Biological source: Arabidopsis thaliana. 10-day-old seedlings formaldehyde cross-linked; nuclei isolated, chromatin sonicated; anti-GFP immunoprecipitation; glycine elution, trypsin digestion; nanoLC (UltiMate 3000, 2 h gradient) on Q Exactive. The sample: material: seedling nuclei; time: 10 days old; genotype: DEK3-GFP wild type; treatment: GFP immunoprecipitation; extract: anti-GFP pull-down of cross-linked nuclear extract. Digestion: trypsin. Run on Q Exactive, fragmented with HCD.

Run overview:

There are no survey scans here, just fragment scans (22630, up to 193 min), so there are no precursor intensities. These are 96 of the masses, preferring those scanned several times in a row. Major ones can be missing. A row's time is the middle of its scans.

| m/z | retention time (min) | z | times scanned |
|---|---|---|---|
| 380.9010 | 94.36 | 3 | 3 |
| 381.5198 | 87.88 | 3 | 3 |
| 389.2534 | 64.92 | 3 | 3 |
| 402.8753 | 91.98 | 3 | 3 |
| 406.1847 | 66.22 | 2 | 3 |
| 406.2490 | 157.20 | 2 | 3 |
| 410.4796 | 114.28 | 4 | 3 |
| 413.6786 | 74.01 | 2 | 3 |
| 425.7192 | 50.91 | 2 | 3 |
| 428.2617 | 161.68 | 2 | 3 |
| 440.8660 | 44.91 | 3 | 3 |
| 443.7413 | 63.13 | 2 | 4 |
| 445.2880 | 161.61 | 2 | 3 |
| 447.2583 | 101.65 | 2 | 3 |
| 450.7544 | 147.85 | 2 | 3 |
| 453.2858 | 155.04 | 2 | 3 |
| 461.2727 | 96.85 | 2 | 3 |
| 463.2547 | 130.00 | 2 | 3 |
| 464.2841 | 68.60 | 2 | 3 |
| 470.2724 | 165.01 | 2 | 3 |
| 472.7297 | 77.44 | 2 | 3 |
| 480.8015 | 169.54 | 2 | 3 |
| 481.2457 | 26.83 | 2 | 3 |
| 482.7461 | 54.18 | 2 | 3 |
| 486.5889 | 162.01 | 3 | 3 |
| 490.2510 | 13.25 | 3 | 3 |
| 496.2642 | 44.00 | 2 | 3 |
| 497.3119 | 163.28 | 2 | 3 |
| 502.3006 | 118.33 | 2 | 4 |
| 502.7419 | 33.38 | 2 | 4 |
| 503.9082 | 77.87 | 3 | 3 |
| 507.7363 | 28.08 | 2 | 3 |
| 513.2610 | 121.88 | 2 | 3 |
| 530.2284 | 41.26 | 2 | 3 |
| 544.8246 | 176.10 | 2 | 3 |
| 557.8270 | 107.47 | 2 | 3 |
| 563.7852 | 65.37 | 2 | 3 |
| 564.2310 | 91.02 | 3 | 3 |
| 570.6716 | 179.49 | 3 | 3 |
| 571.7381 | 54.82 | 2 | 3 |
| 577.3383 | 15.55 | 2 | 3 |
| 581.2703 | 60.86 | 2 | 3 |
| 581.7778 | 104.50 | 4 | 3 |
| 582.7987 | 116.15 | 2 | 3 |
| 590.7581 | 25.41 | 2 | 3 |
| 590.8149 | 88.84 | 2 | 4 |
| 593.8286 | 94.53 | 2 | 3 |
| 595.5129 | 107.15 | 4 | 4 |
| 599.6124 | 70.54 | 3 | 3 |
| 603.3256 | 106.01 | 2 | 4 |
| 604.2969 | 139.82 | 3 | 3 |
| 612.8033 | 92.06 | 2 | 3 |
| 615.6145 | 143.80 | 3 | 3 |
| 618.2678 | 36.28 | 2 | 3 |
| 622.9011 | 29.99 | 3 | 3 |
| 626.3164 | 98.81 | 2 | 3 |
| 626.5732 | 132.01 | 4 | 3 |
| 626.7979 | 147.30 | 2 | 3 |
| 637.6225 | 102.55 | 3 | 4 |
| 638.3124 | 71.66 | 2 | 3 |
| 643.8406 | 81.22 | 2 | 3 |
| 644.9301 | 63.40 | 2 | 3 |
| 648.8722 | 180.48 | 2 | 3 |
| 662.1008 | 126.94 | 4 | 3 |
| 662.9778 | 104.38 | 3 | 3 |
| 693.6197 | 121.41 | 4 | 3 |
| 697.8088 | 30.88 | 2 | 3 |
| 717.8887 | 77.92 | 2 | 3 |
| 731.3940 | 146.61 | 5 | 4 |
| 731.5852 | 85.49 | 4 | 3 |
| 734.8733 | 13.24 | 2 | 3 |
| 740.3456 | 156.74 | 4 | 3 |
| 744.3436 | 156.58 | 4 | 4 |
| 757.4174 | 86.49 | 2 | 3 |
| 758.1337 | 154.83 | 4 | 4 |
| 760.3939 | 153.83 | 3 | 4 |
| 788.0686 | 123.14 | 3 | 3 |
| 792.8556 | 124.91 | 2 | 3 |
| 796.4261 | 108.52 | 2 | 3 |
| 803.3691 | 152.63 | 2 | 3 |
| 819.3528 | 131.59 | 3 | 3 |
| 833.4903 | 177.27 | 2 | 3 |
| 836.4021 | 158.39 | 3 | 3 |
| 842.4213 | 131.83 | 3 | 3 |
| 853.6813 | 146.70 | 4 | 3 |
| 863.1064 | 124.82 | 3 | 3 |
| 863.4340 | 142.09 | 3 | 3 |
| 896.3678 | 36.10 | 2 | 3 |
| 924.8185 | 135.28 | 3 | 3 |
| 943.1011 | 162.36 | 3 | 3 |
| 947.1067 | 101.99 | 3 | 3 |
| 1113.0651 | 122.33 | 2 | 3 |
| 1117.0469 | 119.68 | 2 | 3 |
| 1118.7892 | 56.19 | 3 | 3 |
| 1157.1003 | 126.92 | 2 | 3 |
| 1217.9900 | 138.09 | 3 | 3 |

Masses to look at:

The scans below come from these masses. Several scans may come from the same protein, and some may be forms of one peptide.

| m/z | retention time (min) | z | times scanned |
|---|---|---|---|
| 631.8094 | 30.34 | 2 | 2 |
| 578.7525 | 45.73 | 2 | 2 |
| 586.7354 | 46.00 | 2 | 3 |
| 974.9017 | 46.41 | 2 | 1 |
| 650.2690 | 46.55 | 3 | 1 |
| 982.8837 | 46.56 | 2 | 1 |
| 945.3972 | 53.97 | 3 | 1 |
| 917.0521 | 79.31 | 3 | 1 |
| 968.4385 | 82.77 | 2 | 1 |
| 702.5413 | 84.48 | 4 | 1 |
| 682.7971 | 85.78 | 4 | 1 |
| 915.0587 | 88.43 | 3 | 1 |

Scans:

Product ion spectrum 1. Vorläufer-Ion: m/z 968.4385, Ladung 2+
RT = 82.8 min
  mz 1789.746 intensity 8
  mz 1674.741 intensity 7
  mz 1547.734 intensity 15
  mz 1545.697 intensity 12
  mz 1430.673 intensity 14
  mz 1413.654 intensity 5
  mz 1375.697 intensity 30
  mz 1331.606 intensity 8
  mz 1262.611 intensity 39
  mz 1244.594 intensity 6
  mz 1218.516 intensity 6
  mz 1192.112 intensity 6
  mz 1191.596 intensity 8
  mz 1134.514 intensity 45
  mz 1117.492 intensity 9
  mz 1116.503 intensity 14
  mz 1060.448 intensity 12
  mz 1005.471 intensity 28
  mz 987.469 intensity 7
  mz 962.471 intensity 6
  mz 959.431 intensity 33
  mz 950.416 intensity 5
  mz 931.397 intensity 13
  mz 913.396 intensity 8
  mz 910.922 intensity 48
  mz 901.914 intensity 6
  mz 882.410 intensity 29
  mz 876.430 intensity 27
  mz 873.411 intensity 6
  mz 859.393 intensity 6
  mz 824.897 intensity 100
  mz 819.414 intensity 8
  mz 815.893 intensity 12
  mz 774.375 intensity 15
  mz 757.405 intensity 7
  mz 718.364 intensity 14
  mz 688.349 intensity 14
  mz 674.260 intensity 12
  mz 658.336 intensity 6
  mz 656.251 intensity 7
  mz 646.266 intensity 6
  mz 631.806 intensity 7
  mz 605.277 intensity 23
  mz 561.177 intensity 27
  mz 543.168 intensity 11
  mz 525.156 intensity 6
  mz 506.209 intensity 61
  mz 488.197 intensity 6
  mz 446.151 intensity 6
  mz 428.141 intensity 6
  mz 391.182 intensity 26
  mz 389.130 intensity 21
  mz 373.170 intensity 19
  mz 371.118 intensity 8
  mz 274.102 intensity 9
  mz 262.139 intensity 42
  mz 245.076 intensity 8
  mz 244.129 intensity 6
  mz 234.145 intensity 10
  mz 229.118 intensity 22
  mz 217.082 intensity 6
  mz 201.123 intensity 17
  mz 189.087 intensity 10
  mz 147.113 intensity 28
Labelled peaks: y1 147.113 | y2 262.139 | y3 391.182 | y4 506.209 | y5 605.277 | y6 718.364 | y7 819.414 | y8 876.430 | y9 1005.471 | y10 1134.514 | y11 1262.611 | y11^2 631.806 | y12 1375.697 | y12^2 688.349 | y14 1547.734 | y14^2 774.375 | y15^2 824.897 | y16^2 882.410 | y17^2 910.922 | b4 389.130 | b5 446.151 | b6 561.177 | b7 674.260 | b9 931.397 | b10 1060.448 | b12 1218.516 | b13 1331.606 | b14 1430.673 | b15 1545.697 | b16 1674.741 | b17 1789.746 | y2-H2O 244.129 | y3-H2O 373.170 | y4-H2O 488.197 | y8-NH3 859.393 | y9-H2O 987.469 | y10-H2O 1116.503 | y10-NH3 1117.492 | y11-H2O 1244.594 | y15-H2O^2 815.893 | y16-H2O^2 873.411 | y17-H2O^2 901.914 | b4-H2O 371.118 | b5-H2O 428.141 | b6-H2O 543.168 | b7-H2O 656.251 | b9-H2O 913.396 | b14-NH3 1413.654 | a7 646.266 | p-H2O^2 959.431 | internal-N[Deamidated]T-CO 189.087 | internal-DI-CO 201.123 | internal-N[Deamidated]T 217.082 | internal-DI 229.118 | internal-DE 245.076 | internal-GN[Deamidated]T 274.102
Assignment: DGN[Deamidated]TGDIKEEGTLVDEDK (0.99)
Source protein: DEK domain-containing chromatin-associated protein 3 (DEK3, Q9SUA1)

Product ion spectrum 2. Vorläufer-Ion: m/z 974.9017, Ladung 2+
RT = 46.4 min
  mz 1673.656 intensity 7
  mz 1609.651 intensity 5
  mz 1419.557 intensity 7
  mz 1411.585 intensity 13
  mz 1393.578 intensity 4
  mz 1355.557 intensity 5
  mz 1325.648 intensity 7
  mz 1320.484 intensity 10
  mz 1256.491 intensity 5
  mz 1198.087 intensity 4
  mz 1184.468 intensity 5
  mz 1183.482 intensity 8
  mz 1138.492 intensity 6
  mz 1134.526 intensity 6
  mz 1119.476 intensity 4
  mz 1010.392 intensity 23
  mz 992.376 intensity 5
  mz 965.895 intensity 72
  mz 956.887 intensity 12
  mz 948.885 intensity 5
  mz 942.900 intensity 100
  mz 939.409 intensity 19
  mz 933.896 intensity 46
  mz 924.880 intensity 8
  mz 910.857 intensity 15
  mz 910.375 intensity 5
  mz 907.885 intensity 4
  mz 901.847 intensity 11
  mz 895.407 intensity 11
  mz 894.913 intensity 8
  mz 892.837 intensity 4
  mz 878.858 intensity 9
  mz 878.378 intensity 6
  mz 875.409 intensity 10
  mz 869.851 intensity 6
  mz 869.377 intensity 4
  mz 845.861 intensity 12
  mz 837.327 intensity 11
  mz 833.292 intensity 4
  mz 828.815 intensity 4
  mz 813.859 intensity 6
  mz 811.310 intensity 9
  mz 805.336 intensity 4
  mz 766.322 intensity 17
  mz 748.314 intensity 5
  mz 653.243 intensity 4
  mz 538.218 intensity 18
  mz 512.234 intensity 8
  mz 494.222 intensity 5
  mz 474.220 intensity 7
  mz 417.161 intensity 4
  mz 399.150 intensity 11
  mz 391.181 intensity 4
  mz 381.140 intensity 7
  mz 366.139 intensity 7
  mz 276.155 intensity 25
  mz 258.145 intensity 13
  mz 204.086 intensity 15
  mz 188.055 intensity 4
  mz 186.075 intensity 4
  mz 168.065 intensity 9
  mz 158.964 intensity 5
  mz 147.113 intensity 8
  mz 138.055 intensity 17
Labelled peaks: y1 147.113 | y2 276.155 | y3 391.181 | y4 538.218 | y5 653.243 | y7 811.310 | y8 939.409 | y10 1183.482 | y11 1320.484 | y12 1419.557 | y15^2 845.861 | y16^2 910.375 | b4 417.161 | b7 766.322 | b9 1010.392 | b10 1138.492 | b13 1411.585 | b15 1673.656 | b15^2 837.327 | b16^2 901.847 | y2-H2O 258.145 | y4-CH4SO 474.220 | y8-CH4SO 875.409 | y10-CH4SO 1119.476 | y11-CH4SO 1256.491 | y12-CH4SO 1355.557 | y15-CH4SO^2 813.859 | y16-CH4SO^2 878.378 | b4-H2O 399.150 | b5-H2O 512.234 | b7-H2O 748.314 | b9-H2O 992.376 | b13-H2O 1393.578 | b15-CH4SO 1609.651 | b15-NH3^2 828.815 | b16-H2O^2 892.837 | p-CH4SO^2 942.900 | p-H2O^2 965.895
Assignment: EEGTLVDEDKGTDM[Oxidation]DEK, carrying a sodium ion in place of a proton (+21.982 Da) at an undetermined site (0.90)
Source protein: DEK domain-containing chromatin-associated protein 3 (DEK3, Q9SUA1)

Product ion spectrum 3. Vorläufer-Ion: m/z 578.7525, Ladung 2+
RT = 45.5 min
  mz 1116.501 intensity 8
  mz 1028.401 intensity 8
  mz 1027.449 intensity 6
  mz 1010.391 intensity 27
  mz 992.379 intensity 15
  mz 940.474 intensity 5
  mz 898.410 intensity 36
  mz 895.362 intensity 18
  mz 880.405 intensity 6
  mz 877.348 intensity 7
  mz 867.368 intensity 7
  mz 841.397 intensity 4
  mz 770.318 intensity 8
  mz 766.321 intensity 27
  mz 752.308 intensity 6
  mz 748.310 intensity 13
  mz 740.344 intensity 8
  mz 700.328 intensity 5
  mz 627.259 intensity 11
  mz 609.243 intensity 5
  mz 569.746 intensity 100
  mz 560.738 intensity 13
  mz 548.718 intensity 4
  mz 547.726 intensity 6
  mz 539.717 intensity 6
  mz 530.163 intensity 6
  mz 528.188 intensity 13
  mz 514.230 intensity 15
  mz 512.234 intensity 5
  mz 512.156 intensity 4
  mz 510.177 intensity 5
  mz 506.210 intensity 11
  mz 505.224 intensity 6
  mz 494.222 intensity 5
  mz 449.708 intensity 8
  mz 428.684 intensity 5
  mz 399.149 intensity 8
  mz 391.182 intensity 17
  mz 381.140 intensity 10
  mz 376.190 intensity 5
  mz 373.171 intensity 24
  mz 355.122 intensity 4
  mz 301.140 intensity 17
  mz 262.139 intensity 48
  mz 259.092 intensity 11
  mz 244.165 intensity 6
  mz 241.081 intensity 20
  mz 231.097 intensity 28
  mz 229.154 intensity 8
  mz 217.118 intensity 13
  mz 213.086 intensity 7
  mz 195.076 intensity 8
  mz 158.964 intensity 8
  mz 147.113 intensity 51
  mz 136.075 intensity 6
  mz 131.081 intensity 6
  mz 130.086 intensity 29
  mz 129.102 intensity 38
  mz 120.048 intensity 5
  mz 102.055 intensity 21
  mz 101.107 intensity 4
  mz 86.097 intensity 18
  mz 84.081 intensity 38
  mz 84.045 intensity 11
Against scan 2, the neutral mass is about 792.30 Da lighter. The peaks in common include that scan's b7, b9 and y1. Moved by the same mass, divided by the ion's charge: that scan's y10 to 391.182 (y3 here), y11 to 528.188 (y4 here), y12 to 627.259 (y5 here), y15^2 to 449.708 (y8^2 here), y16^2 to 514.230 (y9^2 here).
Labelled peaks: y1 147.113 | y2 262.139 | y3 391.182 | y4 528.188 | y5 627.259 | y6 740.344 | y7 841.397 | y8 898.410 | y8^2 449.708 | y9 1027.449 | y9^2 514.230 | b2 259.092 | b7 766.321 | b8 895.362 | b9 1010.391 | y1-H2O 129.102 | y1-NH3 130.086 | y3-H2O 373.171 | y4-H2O 510.177 | y5-H2O 609.243 | y8-H2O 880.405 | y9-H2O^2 505.224 | b2-H2O 241.081 | b4-H2O 399.149 | b5-H2O 512.234 | b7-H2O 748.310 | b8-H2O 877.348 | b9-H2O 992.379 | a1 102.055 | a2 231.097 | a8 867.368 | p-H2O^2 569.746 | imm. E-H2O 84.045 | imm. K-NH3 84.081 | imm. L/I 86.097 | imm. K 101.107
Assignment: EEGTLVDEDK plus a sodium ion in place of a proton (+21.982 Da), site not determined (0.90)
Source protein: DEK domain-containing chromatin-associated protein 3 (DEK3, Q9SUA1)

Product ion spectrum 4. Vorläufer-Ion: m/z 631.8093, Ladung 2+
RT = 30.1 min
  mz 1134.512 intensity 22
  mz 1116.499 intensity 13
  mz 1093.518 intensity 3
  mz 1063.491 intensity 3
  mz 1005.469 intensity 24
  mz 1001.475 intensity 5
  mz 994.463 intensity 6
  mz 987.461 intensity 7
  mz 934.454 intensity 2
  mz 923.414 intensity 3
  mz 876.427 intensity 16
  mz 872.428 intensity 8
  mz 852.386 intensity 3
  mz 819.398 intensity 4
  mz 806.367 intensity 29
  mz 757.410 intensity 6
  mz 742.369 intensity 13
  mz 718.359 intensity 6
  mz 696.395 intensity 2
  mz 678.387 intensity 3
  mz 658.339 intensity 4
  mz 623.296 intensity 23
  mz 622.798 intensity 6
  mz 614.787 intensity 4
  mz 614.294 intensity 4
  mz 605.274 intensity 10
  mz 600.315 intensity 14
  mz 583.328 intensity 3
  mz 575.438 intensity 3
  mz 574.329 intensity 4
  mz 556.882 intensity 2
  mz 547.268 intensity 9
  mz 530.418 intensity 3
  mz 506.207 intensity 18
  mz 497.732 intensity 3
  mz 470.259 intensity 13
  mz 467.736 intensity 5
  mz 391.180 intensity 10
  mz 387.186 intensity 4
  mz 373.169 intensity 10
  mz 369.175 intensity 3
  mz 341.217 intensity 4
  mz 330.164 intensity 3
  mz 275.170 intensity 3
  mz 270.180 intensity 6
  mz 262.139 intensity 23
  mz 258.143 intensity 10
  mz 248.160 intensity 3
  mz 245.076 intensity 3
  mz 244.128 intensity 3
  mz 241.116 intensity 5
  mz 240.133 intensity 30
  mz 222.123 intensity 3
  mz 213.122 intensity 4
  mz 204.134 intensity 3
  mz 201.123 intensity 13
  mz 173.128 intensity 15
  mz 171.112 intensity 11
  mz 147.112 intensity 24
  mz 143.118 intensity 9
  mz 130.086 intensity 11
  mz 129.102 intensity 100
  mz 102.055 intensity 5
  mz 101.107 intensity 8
Compared with scan 3, the neutral mass is about 106.11 Da heavier. The peaks in common include that scan's y1, y2 and y3. Moved by the same mass: scan 3's b7 to 872.428 (b8 here), b8 to 1001.475 (b9 here), b9 to 1116.499 (b10 here).
Labelled peaks: y1 147.112 | y2 262.139 | y3 391.180 | y4 506.207 | y5 605.274 | y6 718.359 | y7 819.398 | y8 876.427 | y9 1005.469 | y10 1134.512 | b2 258.143 | b3 387.186 | b6 658.339 | b7 757.410 | b8 872.428 | b9 1001.475 | b10 1116.499 | y1-H2O 129.102 | y1-NH3 130.086 | y2-H2O 244.128 | y3-H2O 373.169 | y9-H2O 987.461 | b2-H2O 240.133 | b2-NH3 241.116 | b3-H2O 369.175 | a1 101.107 | p-H2O^2 622.798 | p-NH3^2 623.296 | internal-DE 245.076 | imm. E 102.055
Assignment: KEEGTLVDEDK (0.99)
Source protein: DEK domain-containing chromatin-associated protein 3 (DEK3, Q9SUA1)

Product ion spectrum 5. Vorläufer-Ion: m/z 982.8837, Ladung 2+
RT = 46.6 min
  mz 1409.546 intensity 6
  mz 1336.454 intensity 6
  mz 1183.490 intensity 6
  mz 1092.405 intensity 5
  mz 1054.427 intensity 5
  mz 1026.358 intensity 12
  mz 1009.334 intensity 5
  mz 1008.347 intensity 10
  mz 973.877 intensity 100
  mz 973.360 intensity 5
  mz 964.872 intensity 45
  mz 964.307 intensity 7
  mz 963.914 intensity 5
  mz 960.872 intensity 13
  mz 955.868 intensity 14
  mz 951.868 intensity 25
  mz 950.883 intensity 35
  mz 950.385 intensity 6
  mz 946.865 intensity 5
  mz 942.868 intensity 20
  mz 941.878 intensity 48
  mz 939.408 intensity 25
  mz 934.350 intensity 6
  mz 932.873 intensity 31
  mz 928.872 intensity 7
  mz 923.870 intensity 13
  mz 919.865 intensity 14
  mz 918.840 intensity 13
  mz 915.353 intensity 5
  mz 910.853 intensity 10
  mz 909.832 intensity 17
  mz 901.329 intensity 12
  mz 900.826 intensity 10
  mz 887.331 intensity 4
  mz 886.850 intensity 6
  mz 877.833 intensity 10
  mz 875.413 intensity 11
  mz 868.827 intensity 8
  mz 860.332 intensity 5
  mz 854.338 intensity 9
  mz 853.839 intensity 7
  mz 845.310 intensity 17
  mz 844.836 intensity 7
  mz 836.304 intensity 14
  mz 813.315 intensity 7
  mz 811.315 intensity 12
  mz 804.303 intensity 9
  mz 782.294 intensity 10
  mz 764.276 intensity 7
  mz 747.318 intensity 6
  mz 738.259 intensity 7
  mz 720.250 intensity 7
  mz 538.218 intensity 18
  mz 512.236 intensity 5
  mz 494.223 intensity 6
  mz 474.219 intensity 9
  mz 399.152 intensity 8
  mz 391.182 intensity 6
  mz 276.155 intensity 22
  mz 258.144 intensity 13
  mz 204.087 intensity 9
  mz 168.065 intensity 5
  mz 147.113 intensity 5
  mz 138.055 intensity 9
Relative to scan 2, the neutral mass is about 15.96 Da heavier. Recurring here: scan 2's y1, y2, y3, y4, y7, y8 and y10. Moved by the same mass, divided by the ion's charge: scan 2's b7 to 782.294, b9 to 1026.358, b15^2 to 845.310, b16^2 to 909.832, y11 to 1336.454.
Labelled peaks: y1 147.113 | y2 276.155 | y3 391.182 | y4 538.218 | y7 811.315 | y8 939.408 | y9 1054.427 | y10 1183.490 | y11 1336.454 | y15^2 853.839 | b7 782.294 | b9 1026.358 | b15^2 845.310 | b16^2 909.832 | y2-H2O 258.144 | y4-CH4SO 474.219 | y7-CH4SO 747.318 | y8-CH4SO 875.413 | y15-H2O^2 844.836 | b4-H2O 399.152 | b5-H2O 512.236 | b7-H2O 764.276 | b9-H2O 1008.347 | b13-H2O 1409.546 | b15-H2O^2 836.304 | b16-H2O^2 900.826 | p-CH4SO^2 950.883 | p-H2O^2 973.877 | y15^2+i 854.338 | b16-H2O^2+i 901.329
Assignment: EEGTLVDEDKGTDM[Oxidation]DEK with a calcium ion in place of two protons (+37.947 Da) (unlocalised) (0.90)
Source protein: DEK domain-containing chromatin-associated protein 3 (DEK3, Q9SUA1)

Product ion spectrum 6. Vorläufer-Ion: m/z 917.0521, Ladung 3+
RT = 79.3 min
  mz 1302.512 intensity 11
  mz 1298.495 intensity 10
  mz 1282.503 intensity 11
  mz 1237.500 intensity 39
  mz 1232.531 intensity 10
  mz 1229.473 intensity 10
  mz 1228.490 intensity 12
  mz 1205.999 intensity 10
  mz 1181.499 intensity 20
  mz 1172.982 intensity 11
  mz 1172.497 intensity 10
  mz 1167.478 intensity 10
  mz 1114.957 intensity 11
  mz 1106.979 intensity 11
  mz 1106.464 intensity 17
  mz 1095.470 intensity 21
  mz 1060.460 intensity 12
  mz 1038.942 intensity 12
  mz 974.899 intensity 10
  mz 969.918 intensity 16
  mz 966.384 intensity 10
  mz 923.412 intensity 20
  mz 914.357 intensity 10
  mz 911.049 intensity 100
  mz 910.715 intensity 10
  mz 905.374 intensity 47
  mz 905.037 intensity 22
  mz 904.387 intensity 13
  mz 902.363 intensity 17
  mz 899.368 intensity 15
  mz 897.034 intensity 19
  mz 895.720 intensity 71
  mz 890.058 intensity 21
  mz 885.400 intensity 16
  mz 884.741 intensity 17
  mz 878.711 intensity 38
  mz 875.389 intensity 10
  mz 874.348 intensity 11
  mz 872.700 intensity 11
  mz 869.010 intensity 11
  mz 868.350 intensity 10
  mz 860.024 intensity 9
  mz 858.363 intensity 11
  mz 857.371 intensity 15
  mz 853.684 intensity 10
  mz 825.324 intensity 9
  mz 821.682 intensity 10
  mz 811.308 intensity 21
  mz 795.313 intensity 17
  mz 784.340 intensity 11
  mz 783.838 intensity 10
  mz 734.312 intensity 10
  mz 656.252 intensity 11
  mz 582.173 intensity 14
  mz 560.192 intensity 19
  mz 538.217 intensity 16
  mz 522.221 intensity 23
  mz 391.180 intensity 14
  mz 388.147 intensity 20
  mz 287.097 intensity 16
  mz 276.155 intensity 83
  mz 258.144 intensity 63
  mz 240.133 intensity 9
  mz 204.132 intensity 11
Against scan 5, this peptide measures about 784.38 Da heavier. Recurring here: scan 5's y2 and y3. Moved by the same mass, divided by the ion's charge: that scan's b15^2 to 1237.500 (b23^2 here).
Labelled peaks: y2 276.155 | y3 391.180 | y4 522.221 | y7 795.313 | y8 923.412 | y10 1167.478 | y11 1282.503 | y17^2 974.899 | y18^2 1038.942 | y19^2 1095.470 | y21^2 1181.499 | y22^3 821.682 | y24^3 878.711 | b3 287.097 | b4 388.147 | b6 560.192 | b14^2 734.312 | b23^2 1237.500 | y2-H2O 258.144 | y17-NH3^2 966.384 | y21-H2O^2 1172.497 | y21-NH3^2 1172.982 | b7-NH3 656.252 | b8-NH3 784.340 | b23-H2O^2 1228.490 | p-H2O^3 911.049
Assignment: DGNTGDIKEEGTLVDEDKGTDMDEK and a potassium ion in place of a proton (+37.956 Da), position not fixed by the fragments (0.90)
Source protein: DEK domain-containing chromatin-associated protein 3 (DEK3, Q9SUA1)

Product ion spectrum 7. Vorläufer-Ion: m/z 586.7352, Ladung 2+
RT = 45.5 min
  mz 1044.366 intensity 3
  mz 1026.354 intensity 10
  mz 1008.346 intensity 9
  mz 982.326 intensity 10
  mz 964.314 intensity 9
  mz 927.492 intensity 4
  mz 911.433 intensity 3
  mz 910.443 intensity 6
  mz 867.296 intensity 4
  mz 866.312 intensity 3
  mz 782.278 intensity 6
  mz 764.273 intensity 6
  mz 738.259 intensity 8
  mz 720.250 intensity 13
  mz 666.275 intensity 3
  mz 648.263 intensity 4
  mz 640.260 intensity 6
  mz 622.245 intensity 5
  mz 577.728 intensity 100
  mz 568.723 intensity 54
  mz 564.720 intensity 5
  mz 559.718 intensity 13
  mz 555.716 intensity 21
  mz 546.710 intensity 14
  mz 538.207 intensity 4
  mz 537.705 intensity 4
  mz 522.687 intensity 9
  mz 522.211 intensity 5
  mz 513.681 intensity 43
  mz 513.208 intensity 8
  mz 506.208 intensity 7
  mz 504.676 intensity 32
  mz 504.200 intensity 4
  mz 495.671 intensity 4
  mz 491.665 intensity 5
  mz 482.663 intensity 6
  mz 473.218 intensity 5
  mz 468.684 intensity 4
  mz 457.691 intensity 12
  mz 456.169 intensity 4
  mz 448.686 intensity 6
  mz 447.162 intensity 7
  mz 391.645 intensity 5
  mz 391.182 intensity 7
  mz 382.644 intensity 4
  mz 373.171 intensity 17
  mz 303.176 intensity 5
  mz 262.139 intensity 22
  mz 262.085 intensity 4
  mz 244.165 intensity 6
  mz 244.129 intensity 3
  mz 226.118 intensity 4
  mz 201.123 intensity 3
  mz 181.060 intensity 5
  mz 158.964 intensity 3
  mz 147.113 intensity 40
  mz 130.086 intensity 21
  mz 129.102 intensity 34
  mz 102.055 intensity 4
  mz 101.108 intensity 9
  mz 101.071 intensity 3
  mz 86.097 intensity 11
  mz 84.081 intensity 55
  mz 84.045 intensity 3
Labelled peaks: -
Assignment: no peptide assigned

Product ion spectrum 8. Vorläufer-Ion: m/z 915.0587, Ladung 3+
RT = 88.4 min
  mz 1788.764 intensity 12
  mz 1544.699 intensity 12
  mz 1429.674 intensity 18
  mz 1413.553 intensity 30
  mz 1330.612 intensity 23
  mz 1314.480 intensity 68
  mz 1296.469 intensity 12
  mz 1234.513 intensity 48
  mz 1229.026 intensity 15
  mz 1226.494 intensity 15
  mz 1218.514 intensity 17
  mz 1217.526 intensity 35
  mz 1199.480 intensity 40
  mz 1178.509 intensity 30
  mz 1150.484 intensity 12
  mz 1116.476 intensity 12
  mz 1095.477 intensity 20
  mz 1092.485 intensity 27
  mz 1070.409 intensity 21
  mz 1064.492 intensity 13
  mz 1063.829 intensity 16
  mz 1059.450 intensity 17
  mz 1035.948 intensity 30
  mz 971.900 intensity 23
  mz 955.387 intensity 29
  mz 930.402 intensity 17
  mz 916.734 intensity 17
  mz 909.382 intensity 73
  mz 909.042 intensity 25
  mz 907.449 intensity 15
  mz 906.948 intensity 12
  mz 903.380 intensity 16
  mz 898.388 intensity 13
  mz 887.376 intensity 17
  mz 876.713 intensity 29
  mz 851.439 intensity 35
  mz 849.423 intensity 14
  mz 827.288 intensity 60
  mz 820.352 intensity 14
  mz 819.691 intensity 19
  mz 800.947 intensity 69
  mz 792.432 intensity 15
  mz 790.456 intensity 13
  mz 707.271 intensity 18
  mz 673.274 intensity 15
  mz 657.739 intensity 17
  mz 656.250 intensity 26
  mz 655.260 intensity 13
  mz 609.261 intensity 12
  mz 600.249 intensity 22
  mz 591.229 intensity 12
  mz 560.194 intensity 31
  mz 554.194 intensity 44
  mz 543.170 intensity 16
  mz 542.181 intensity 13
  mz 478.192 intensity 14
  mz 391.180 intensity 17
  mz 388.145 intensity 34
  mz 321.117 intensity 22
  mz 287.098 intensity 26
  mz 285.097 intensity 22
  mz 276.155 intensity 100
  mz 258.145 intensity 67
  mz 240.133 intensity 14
Against scan 6, this peptide measures about 5.98 Da lighter. Shared peaks include scan 6's b3, b4, b6, y2 and y3. Moved by the same mass, divided by the ion's charge: scan 6's b23^2 to 1234.513, y17^2 to 971.900, y18^2 to 1035.948, y19^2 to 1092.485, y21^2 to 1178.509.
Labelled peaks: y2 276.155 | y3 391.180 | y7 827.288 | y8 955.387 | y9 1070.409 | y10 1199.480 | y10^2 600.249 | y11 1314.480 | y11^2 657.739 | y12 1413.553 | y12^2 707.271 | y17^2 971.900 | y18^2 1035.948 | y19^2 1092.485 | y21^2 1178.509 | y22^2 1229.026 | y22^3 819.691 | y24^3 876.713 | b3 287.098 | b4 388.145 | b6 560.194 | b7 673.274 | b9 930.402 | b10 1059.450 | b11 1116.476 | b12 1217.526 | b12^2 609.261 | b13 1330.612 | b14 1429.674 | b15 1544.699 | b17 1788.764 | b21^2 1095.477 | b23^2 1234.513 | y2-H2O 258.145 | y10-H2O^2 591.229 | y11-H2O 1296.469 | y16-H2O^2 898.388 | b6-H2O 542.181 | b6-NH3 543.170 | b7-H2O 655.260 | b7-NH3 656.250 | p-H2O^3 909.042 | p-NH3^3 909.382
Assignment: DGNTGDIKEEGTLVDEDKGTDM[Dioxidation]DEK (0.85)
Source protein: DEK domain-containing chromatin-associated protein 3 (DEK3, Q9SUA1)

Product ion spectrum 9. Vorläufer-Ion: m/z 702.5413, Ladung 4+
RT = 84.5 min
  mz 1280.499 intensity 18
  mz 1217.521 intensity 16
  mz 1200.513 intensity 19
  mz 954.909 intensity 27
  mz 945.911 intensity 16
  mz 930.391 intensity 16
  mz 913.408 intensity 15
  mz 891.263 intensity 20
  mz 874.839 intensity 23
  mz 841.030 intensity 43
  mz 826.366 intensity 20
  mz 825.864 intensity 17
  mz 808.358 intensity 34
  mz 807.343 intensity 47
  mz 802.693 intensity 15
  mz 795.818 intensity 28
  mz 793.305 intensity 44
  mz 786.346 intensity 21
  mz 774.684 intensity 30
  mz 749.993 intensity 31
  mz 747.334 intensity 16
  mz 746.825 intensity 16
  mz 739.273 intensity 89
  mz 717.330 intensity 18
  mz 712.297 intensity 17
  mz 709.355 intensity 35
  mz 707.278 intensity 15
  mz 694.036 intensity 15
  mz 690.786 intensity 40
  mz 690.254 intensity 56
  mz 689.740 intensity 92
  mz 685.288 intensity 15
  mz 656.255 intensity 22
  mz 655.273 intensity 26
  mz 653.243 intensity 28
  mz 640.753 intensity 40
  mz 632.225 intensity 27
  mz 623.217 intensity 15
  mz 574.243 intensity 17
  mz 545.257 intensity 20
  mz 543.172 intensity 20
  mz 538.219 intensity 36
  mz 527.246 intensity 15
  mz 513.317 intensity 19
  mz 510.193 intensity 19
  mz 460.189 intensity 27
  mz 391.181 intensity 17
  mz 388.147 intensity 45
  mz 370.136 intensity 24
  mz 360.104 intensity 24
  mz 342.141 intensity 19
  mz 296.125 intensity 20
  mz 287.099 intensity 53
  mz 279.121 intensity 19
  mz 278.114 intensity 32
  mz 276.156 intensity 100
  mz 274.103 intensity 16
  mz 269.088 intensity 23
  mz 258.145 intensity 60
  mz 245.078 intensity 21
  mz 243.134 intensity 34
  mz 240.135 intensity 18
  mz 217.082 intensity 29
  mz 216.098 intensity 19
Compared with scan 6, this peptide measures about 58.00 Da heavier. Shared peaks include that scan's b3, b4, y2 and y3. Shifted by that mass, divided by the ion's charge: that scan's y22^3 to 841.030.
Labelled peaks: y2 276.156 | y3 391.181 | y4 538.219 | y5 653.243 | y8^2 510.193 | y10^2 632.225 | y11^2 689.740 | y12^2 739.273 | y13^2 795.818 | y15^2 874.839 | y18^3 712.297 | y19^3 749.993 | y21^3 807.343 | y22^3 841.030 | b3 287.099 | b4 388.147 | b12 1217.521 | y2-H2O 258.145 | y7-H3PO4 793.305 | y10-H2O^2 623.217 | y11-H3PO4 1280.499 | y11-H3PO4^2 640.753 | y12-CH4SO^2 707.278 | y13-H3PO4^2 746.825 | y15-H3PO4^2 825.864 | y17-H3PO4^2 954.909 | b3-H2O 269.088 | b4-H2O 370.136 | b6-NH3 543.172 | b7-H2O 655.273 | b7-NH3 656.255 | b12-NH3 1200.513 | internal-NT 216.098 | internal-DE-CO 217.082 | internal-DE 245.078 | internal-TGD 274.103 | internal-DED 360.104 | y15-H3PO4^2+i 826.366
Assignment: DGNTGDIKEEGTLVDEDKGT[Phospho]DM[Oxidation]DEK (0.98)
Source protein: DEK domain-containing chromatin-associated protein 3 (DEK3, Q9SUA1)

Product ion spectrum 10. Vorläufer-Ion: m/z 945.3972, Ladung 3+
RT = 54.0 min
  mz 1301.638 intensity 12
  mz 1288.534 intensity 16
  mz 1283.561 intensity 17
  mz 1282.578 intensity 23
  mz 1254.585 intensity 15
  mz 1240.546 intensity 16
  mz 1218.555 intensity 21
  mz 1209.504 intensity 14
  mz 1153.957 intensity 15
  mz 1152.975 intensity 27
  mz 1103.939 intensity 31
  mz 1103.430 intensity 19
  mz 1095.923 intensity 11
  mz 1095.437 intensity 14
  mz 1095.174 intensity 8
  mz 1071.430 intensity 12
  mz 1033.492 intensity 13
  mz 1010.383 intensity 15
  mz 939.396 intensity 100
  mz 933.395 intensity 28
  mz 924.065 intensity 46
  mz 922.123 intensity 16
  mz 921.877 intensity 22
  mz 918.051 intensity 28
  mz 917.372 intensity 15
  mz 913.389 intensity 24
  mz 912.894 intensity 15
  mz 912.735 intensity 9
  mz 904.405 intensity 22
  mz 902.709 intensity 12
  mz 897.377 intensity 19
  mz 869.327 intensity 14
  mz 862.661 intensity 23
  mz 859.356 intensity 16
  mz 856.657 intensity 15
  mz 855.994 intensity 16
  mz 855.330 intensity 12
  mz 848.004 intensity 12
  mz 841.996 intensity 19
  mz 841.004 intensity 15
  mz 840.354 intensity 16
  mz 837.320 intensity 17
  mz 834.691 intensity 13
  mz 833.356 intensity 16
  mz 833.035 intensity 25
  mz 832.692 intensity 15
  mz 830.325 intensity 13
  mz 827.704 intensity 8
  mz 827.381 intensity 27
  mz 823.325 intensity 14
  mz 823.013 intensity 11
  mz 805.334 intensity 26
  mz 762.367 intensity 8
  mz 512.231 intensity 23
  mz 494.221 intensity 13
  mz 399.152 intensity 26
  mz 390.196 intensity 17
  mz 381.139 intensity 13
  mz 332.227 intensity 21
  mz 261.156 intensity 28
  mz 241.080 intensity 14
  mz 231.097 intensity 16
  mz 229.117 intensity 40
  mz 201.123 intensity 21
Labelled peaks: y2 261.156 | y3 390.196 | y7 805.334 | y8 904.405 | y16^2 912.894 | y19^2 1103.430 | y20^2 1152.975 | y21^2 1209.504 | y22^3 840.354 | y23^2 1288.534 | b9 1010.383 | b15^2 837.320 | b2-H2O 241.080 | b4-H2O 399.152 | b5-H2O 512.231 | b19-NH3^2 1071.430 | a2 231.097 | p-CH4SO^3 924.065 | p-H2O^3 939.396 | y16^2+i 913.389 | y19^2+i 1103.939
Assignment: EEGTLVDEDKGTDM[Oxidation]DEKVENGDENK and a sodium ion in place of a proton (+21.982 Da), position not fixed by the fragments (0.40)
Source protein: DEK domain-containing chromatin-associated protein 3 (DEK3, Q9SUA1), if the peptide is right

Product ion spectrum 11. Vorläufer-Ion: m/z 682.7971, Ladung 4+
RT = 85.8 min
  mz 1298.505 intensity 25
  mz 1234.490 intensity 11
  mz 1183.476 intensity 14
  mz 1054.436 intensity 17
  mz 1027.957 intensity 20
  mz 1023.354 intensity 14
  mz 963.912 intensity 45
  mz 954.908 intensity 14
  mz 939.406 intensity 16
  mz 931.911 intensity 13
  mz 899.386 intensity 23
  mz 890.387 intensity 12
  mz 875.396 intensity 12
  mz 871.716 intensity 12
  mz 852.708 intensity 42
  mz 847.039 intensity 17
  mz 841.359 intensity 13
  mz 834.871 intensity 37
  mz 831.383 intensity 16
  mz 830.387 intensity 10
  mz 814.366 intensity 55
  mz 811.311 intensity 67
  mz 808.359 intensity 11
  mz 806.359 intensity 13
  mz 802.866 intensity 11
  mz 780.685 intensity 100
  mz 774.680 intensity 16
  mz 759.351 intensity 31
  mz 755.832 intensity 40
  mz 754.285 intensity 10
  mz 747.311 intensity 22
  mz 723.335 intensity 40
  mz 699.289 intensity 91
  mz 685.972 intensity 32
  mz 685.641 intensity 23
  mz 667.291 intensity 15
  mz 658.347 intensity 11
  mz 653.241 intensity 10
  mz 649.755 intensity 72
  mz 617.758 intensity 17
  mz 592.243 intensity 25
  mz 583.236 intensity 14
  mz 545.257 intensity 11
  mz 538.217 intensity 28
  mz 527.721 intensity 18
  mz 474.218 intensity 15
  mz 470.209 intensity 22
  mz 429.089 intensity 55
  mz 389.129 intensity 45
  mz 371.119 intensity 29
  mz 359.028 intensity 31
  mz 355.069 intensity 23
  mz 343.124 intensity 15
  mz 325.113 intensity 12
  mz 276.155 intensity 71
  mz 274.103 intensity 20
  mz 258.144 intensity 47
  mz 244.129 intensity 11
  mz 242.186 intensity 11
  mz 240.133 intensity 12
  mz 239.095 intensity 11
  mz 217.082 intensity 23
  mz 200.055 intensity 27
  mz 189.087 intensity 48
Relative to scan 9, this peptide measures about 78.98 Da lighter. The peaks in common include scan 9's y2, y4 and y5.
Labelled peaks: y2 276.155 | y4 538.217 | y5 653.241 | y6 754.285 | y7 811.311 | y8 939.406 | y8^2 470.209 | y9 1054.436 | y9^2 527.721 | y10 1183.476 | y10^2 592.243 | y11 1298.505 | y11^2 649.755 | y12^2 699.289 | y13^2 755.832 | y14^2 806.359 | y15^2 834.871 | y16^2 899.386 | y17^2 963.912 | y18^2 1027.957 | y18^3 685.641 | y19^3 723.335 | y21^3 780.685 | y22^3 814.366 | y23^3 852.708 | y24^3 871.716 | b4 389.129 | y2-H2O 258.144 | y4-CH4SO 474.218 | y7-CH4SO 747.311 | y10-H2O^2 583.236 | y11-CH4SO^2 617.758 | y12-CH4SO^2 667.291 | y15-CH4SO^2 802.866 | y16-H2O^2 890.387 | y17-CH4SO^2 931.911 | y17-H2O^2 954.908 | b4-H2O 371.119 | internal-N[Deamidated]T-CO 189.087 | internal-N[Deamidated]T 217.082 | internal-IK 242.186 | internal-DK 244.129 | internal-GN[Deamidated]T 274.103 | y18^3+i 685.972
Assignment: DGN[Deamidated]TGDIKEEGTLVDEDKGTDM[Oxidation]DEK (0.90)
Source protein: DEK domain-containing chromatin-associated protein 3 (DEK3, Q9SUA1)

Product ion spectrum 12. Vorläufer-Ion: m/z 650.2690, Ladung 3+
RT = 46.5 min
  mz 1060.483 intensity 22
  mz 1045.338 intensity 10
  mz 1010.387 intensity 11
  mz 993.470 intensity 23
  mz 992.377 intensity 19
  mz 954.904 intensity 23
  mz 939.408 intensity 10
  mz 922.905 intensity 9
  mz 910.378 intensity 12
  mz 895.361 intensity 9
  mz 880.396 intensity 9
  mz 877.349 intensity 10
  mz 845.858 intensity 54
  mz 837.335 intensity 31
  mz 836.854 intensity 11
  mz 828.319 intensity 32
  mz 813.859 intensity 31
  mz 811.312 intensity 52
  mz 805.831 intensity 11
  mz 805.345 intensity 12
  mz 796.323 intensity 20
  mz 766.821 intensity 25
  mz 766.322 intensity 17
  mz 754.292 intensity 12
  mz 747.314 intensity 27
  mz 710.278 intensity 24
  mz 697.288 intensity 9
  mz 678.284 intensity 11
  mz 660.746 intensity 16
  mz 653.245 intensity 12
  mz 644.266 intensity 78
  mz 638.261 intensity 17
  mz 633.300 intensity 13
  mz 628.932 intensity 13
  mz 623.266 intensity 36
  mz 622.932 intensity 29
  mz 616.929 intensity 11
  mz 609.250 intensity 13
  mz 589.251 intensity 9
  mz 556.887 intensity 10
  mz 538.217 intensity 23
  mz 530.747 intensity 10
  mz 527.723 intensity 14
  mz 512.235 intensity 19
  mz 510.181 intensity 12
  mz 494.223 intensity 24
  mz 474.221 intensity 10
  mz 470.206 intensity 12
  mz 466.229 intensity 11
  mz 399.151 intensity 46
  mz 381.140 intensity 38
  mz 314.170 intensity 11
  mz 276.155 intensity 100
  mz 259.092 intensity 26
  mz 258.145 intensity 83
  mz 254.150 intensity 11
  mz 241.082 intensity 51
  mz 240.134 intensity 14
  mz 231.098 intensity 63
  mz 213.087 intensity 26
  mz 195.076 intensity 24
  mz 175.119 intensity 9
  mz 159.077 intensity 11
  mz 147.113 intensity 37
Same neutral mass as scan 2, at another charge and at about the same time. Shared peaks include scan 2's y1, y2, y4, y5, y7, y8, y15^2 and y16^2.
Labelled peaks: y1 147.113 | y2 276.155 | y4 538.217 | y5 653.245 | y6 754.292 | y7 811.312 | y8 939.408 | y8^2 470.206 | y9^2 527.723 | y11^2 660.746 | y12^2 710.278 | y13^2 766.821 | y15^2 845.858 | y16^2 910.378 | b2 259.092 | b7 766.322 | b8 895.361 | b9 1010.387 | y2-H2O 258.145 | y4-CH4SO 474.221 | y7-CH4SO 747.314 | y12-CH4SO^2 678.284 | y15-CH4SO^2 813.859 | y15-H2O^2 836.854 | b2-H2O 241.082 | b4-H2O 399.151 | b5-H2O 512.235 | b8-H2O 877.349 | b9-H2O 992.377 | b11-H2O^2 589.251 | b13-H2O^2 697.288 | b15-H2O^2 828.319 | a2 231.098 | p-CH4SO^3 628.932 | p-H2O^3 644.266 | internal-GT 159.077 | internal-D[Cation:Na]EDK 510.181
Assignment: EEGTLVDEDKGTDM[Oxidation]DEK, carrying a sodium ion in place of a proton (+21.982 Da) at an undetermined site (0.90)
Source protein: DEK domain-containing chromatin-associated protein 3 (DEK3, Q9SUA1)

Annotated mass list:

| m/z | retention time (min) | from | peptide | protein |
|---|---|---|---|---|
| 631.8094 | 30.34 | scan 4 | KEEGTLVDEDK | DEK3 |
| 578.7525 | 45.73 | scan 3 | EEGTLVDEDK and a sodium ion in place of a proton (+21.982 Da), position not fixed by the fragments | DEK3 |
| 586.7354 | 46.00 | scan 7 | unknown | - |
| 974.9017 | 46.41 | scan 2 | EEGTLVDEDKGTDM[Oxidation]DEK with a sodium ion in place of a proton (+21.982 Da); the site is not settled | DEK3 |
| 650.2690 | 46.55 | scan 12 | EEGTLVDEDKGTDM[Oxidation]DEK plus a sodium ion in place of a proton (+21.982 Da), site not determined | DEK3 |
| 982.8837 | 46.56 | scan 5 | EEGTLVDEDKGTDM[Oxidation]DEK plus a calcium ion in place of two protons (+37.947 Da), site not determined | DEK3 |
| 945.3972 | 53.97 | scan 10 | EEGTLVDEDKGTDM[Oxidation]DEKVENGDENK, carrying a sodium ion in place of a proton (+21.982 Da) at an undetermined site (only a guess) | DEK3, if the peptide is right |
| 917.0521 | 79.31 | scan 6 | DGNTGDIKEEGTLVDEDKGTDMDEK with a potassium ion in place of a proton (+37.956 Da); the site is not settled | DEK3 |
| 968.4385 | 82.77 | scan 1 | DGN[Deamidated]TGDIKEEGTLVDEDK | DEK3 |
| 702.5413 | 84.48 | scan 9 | DGNTGDIKEEGTLVDEDKGT[Phospho]DM[Oxidation]DEK | DEK3 |
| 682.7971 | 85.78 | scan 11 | DGN[Deamidated]TGDIKEEGTLVDEDKGTDM[Oxidation]DEK | DEK3 |
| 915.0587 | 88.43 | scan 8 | DGNTGDIKEEGTLVDEDKGTDM[Dioxidation]DEK | DEK3 |

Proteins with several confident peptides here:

- Scans 1, 2, 3, 4, 5, 6, 8, 9, 11 and 12: 5 peptides of DEK domain-containing chromatin-associated protein 3 (DEK3, Q9SUA1). These scans cover residues 175-199 of its 763 residues. Scan 10 may belong here too.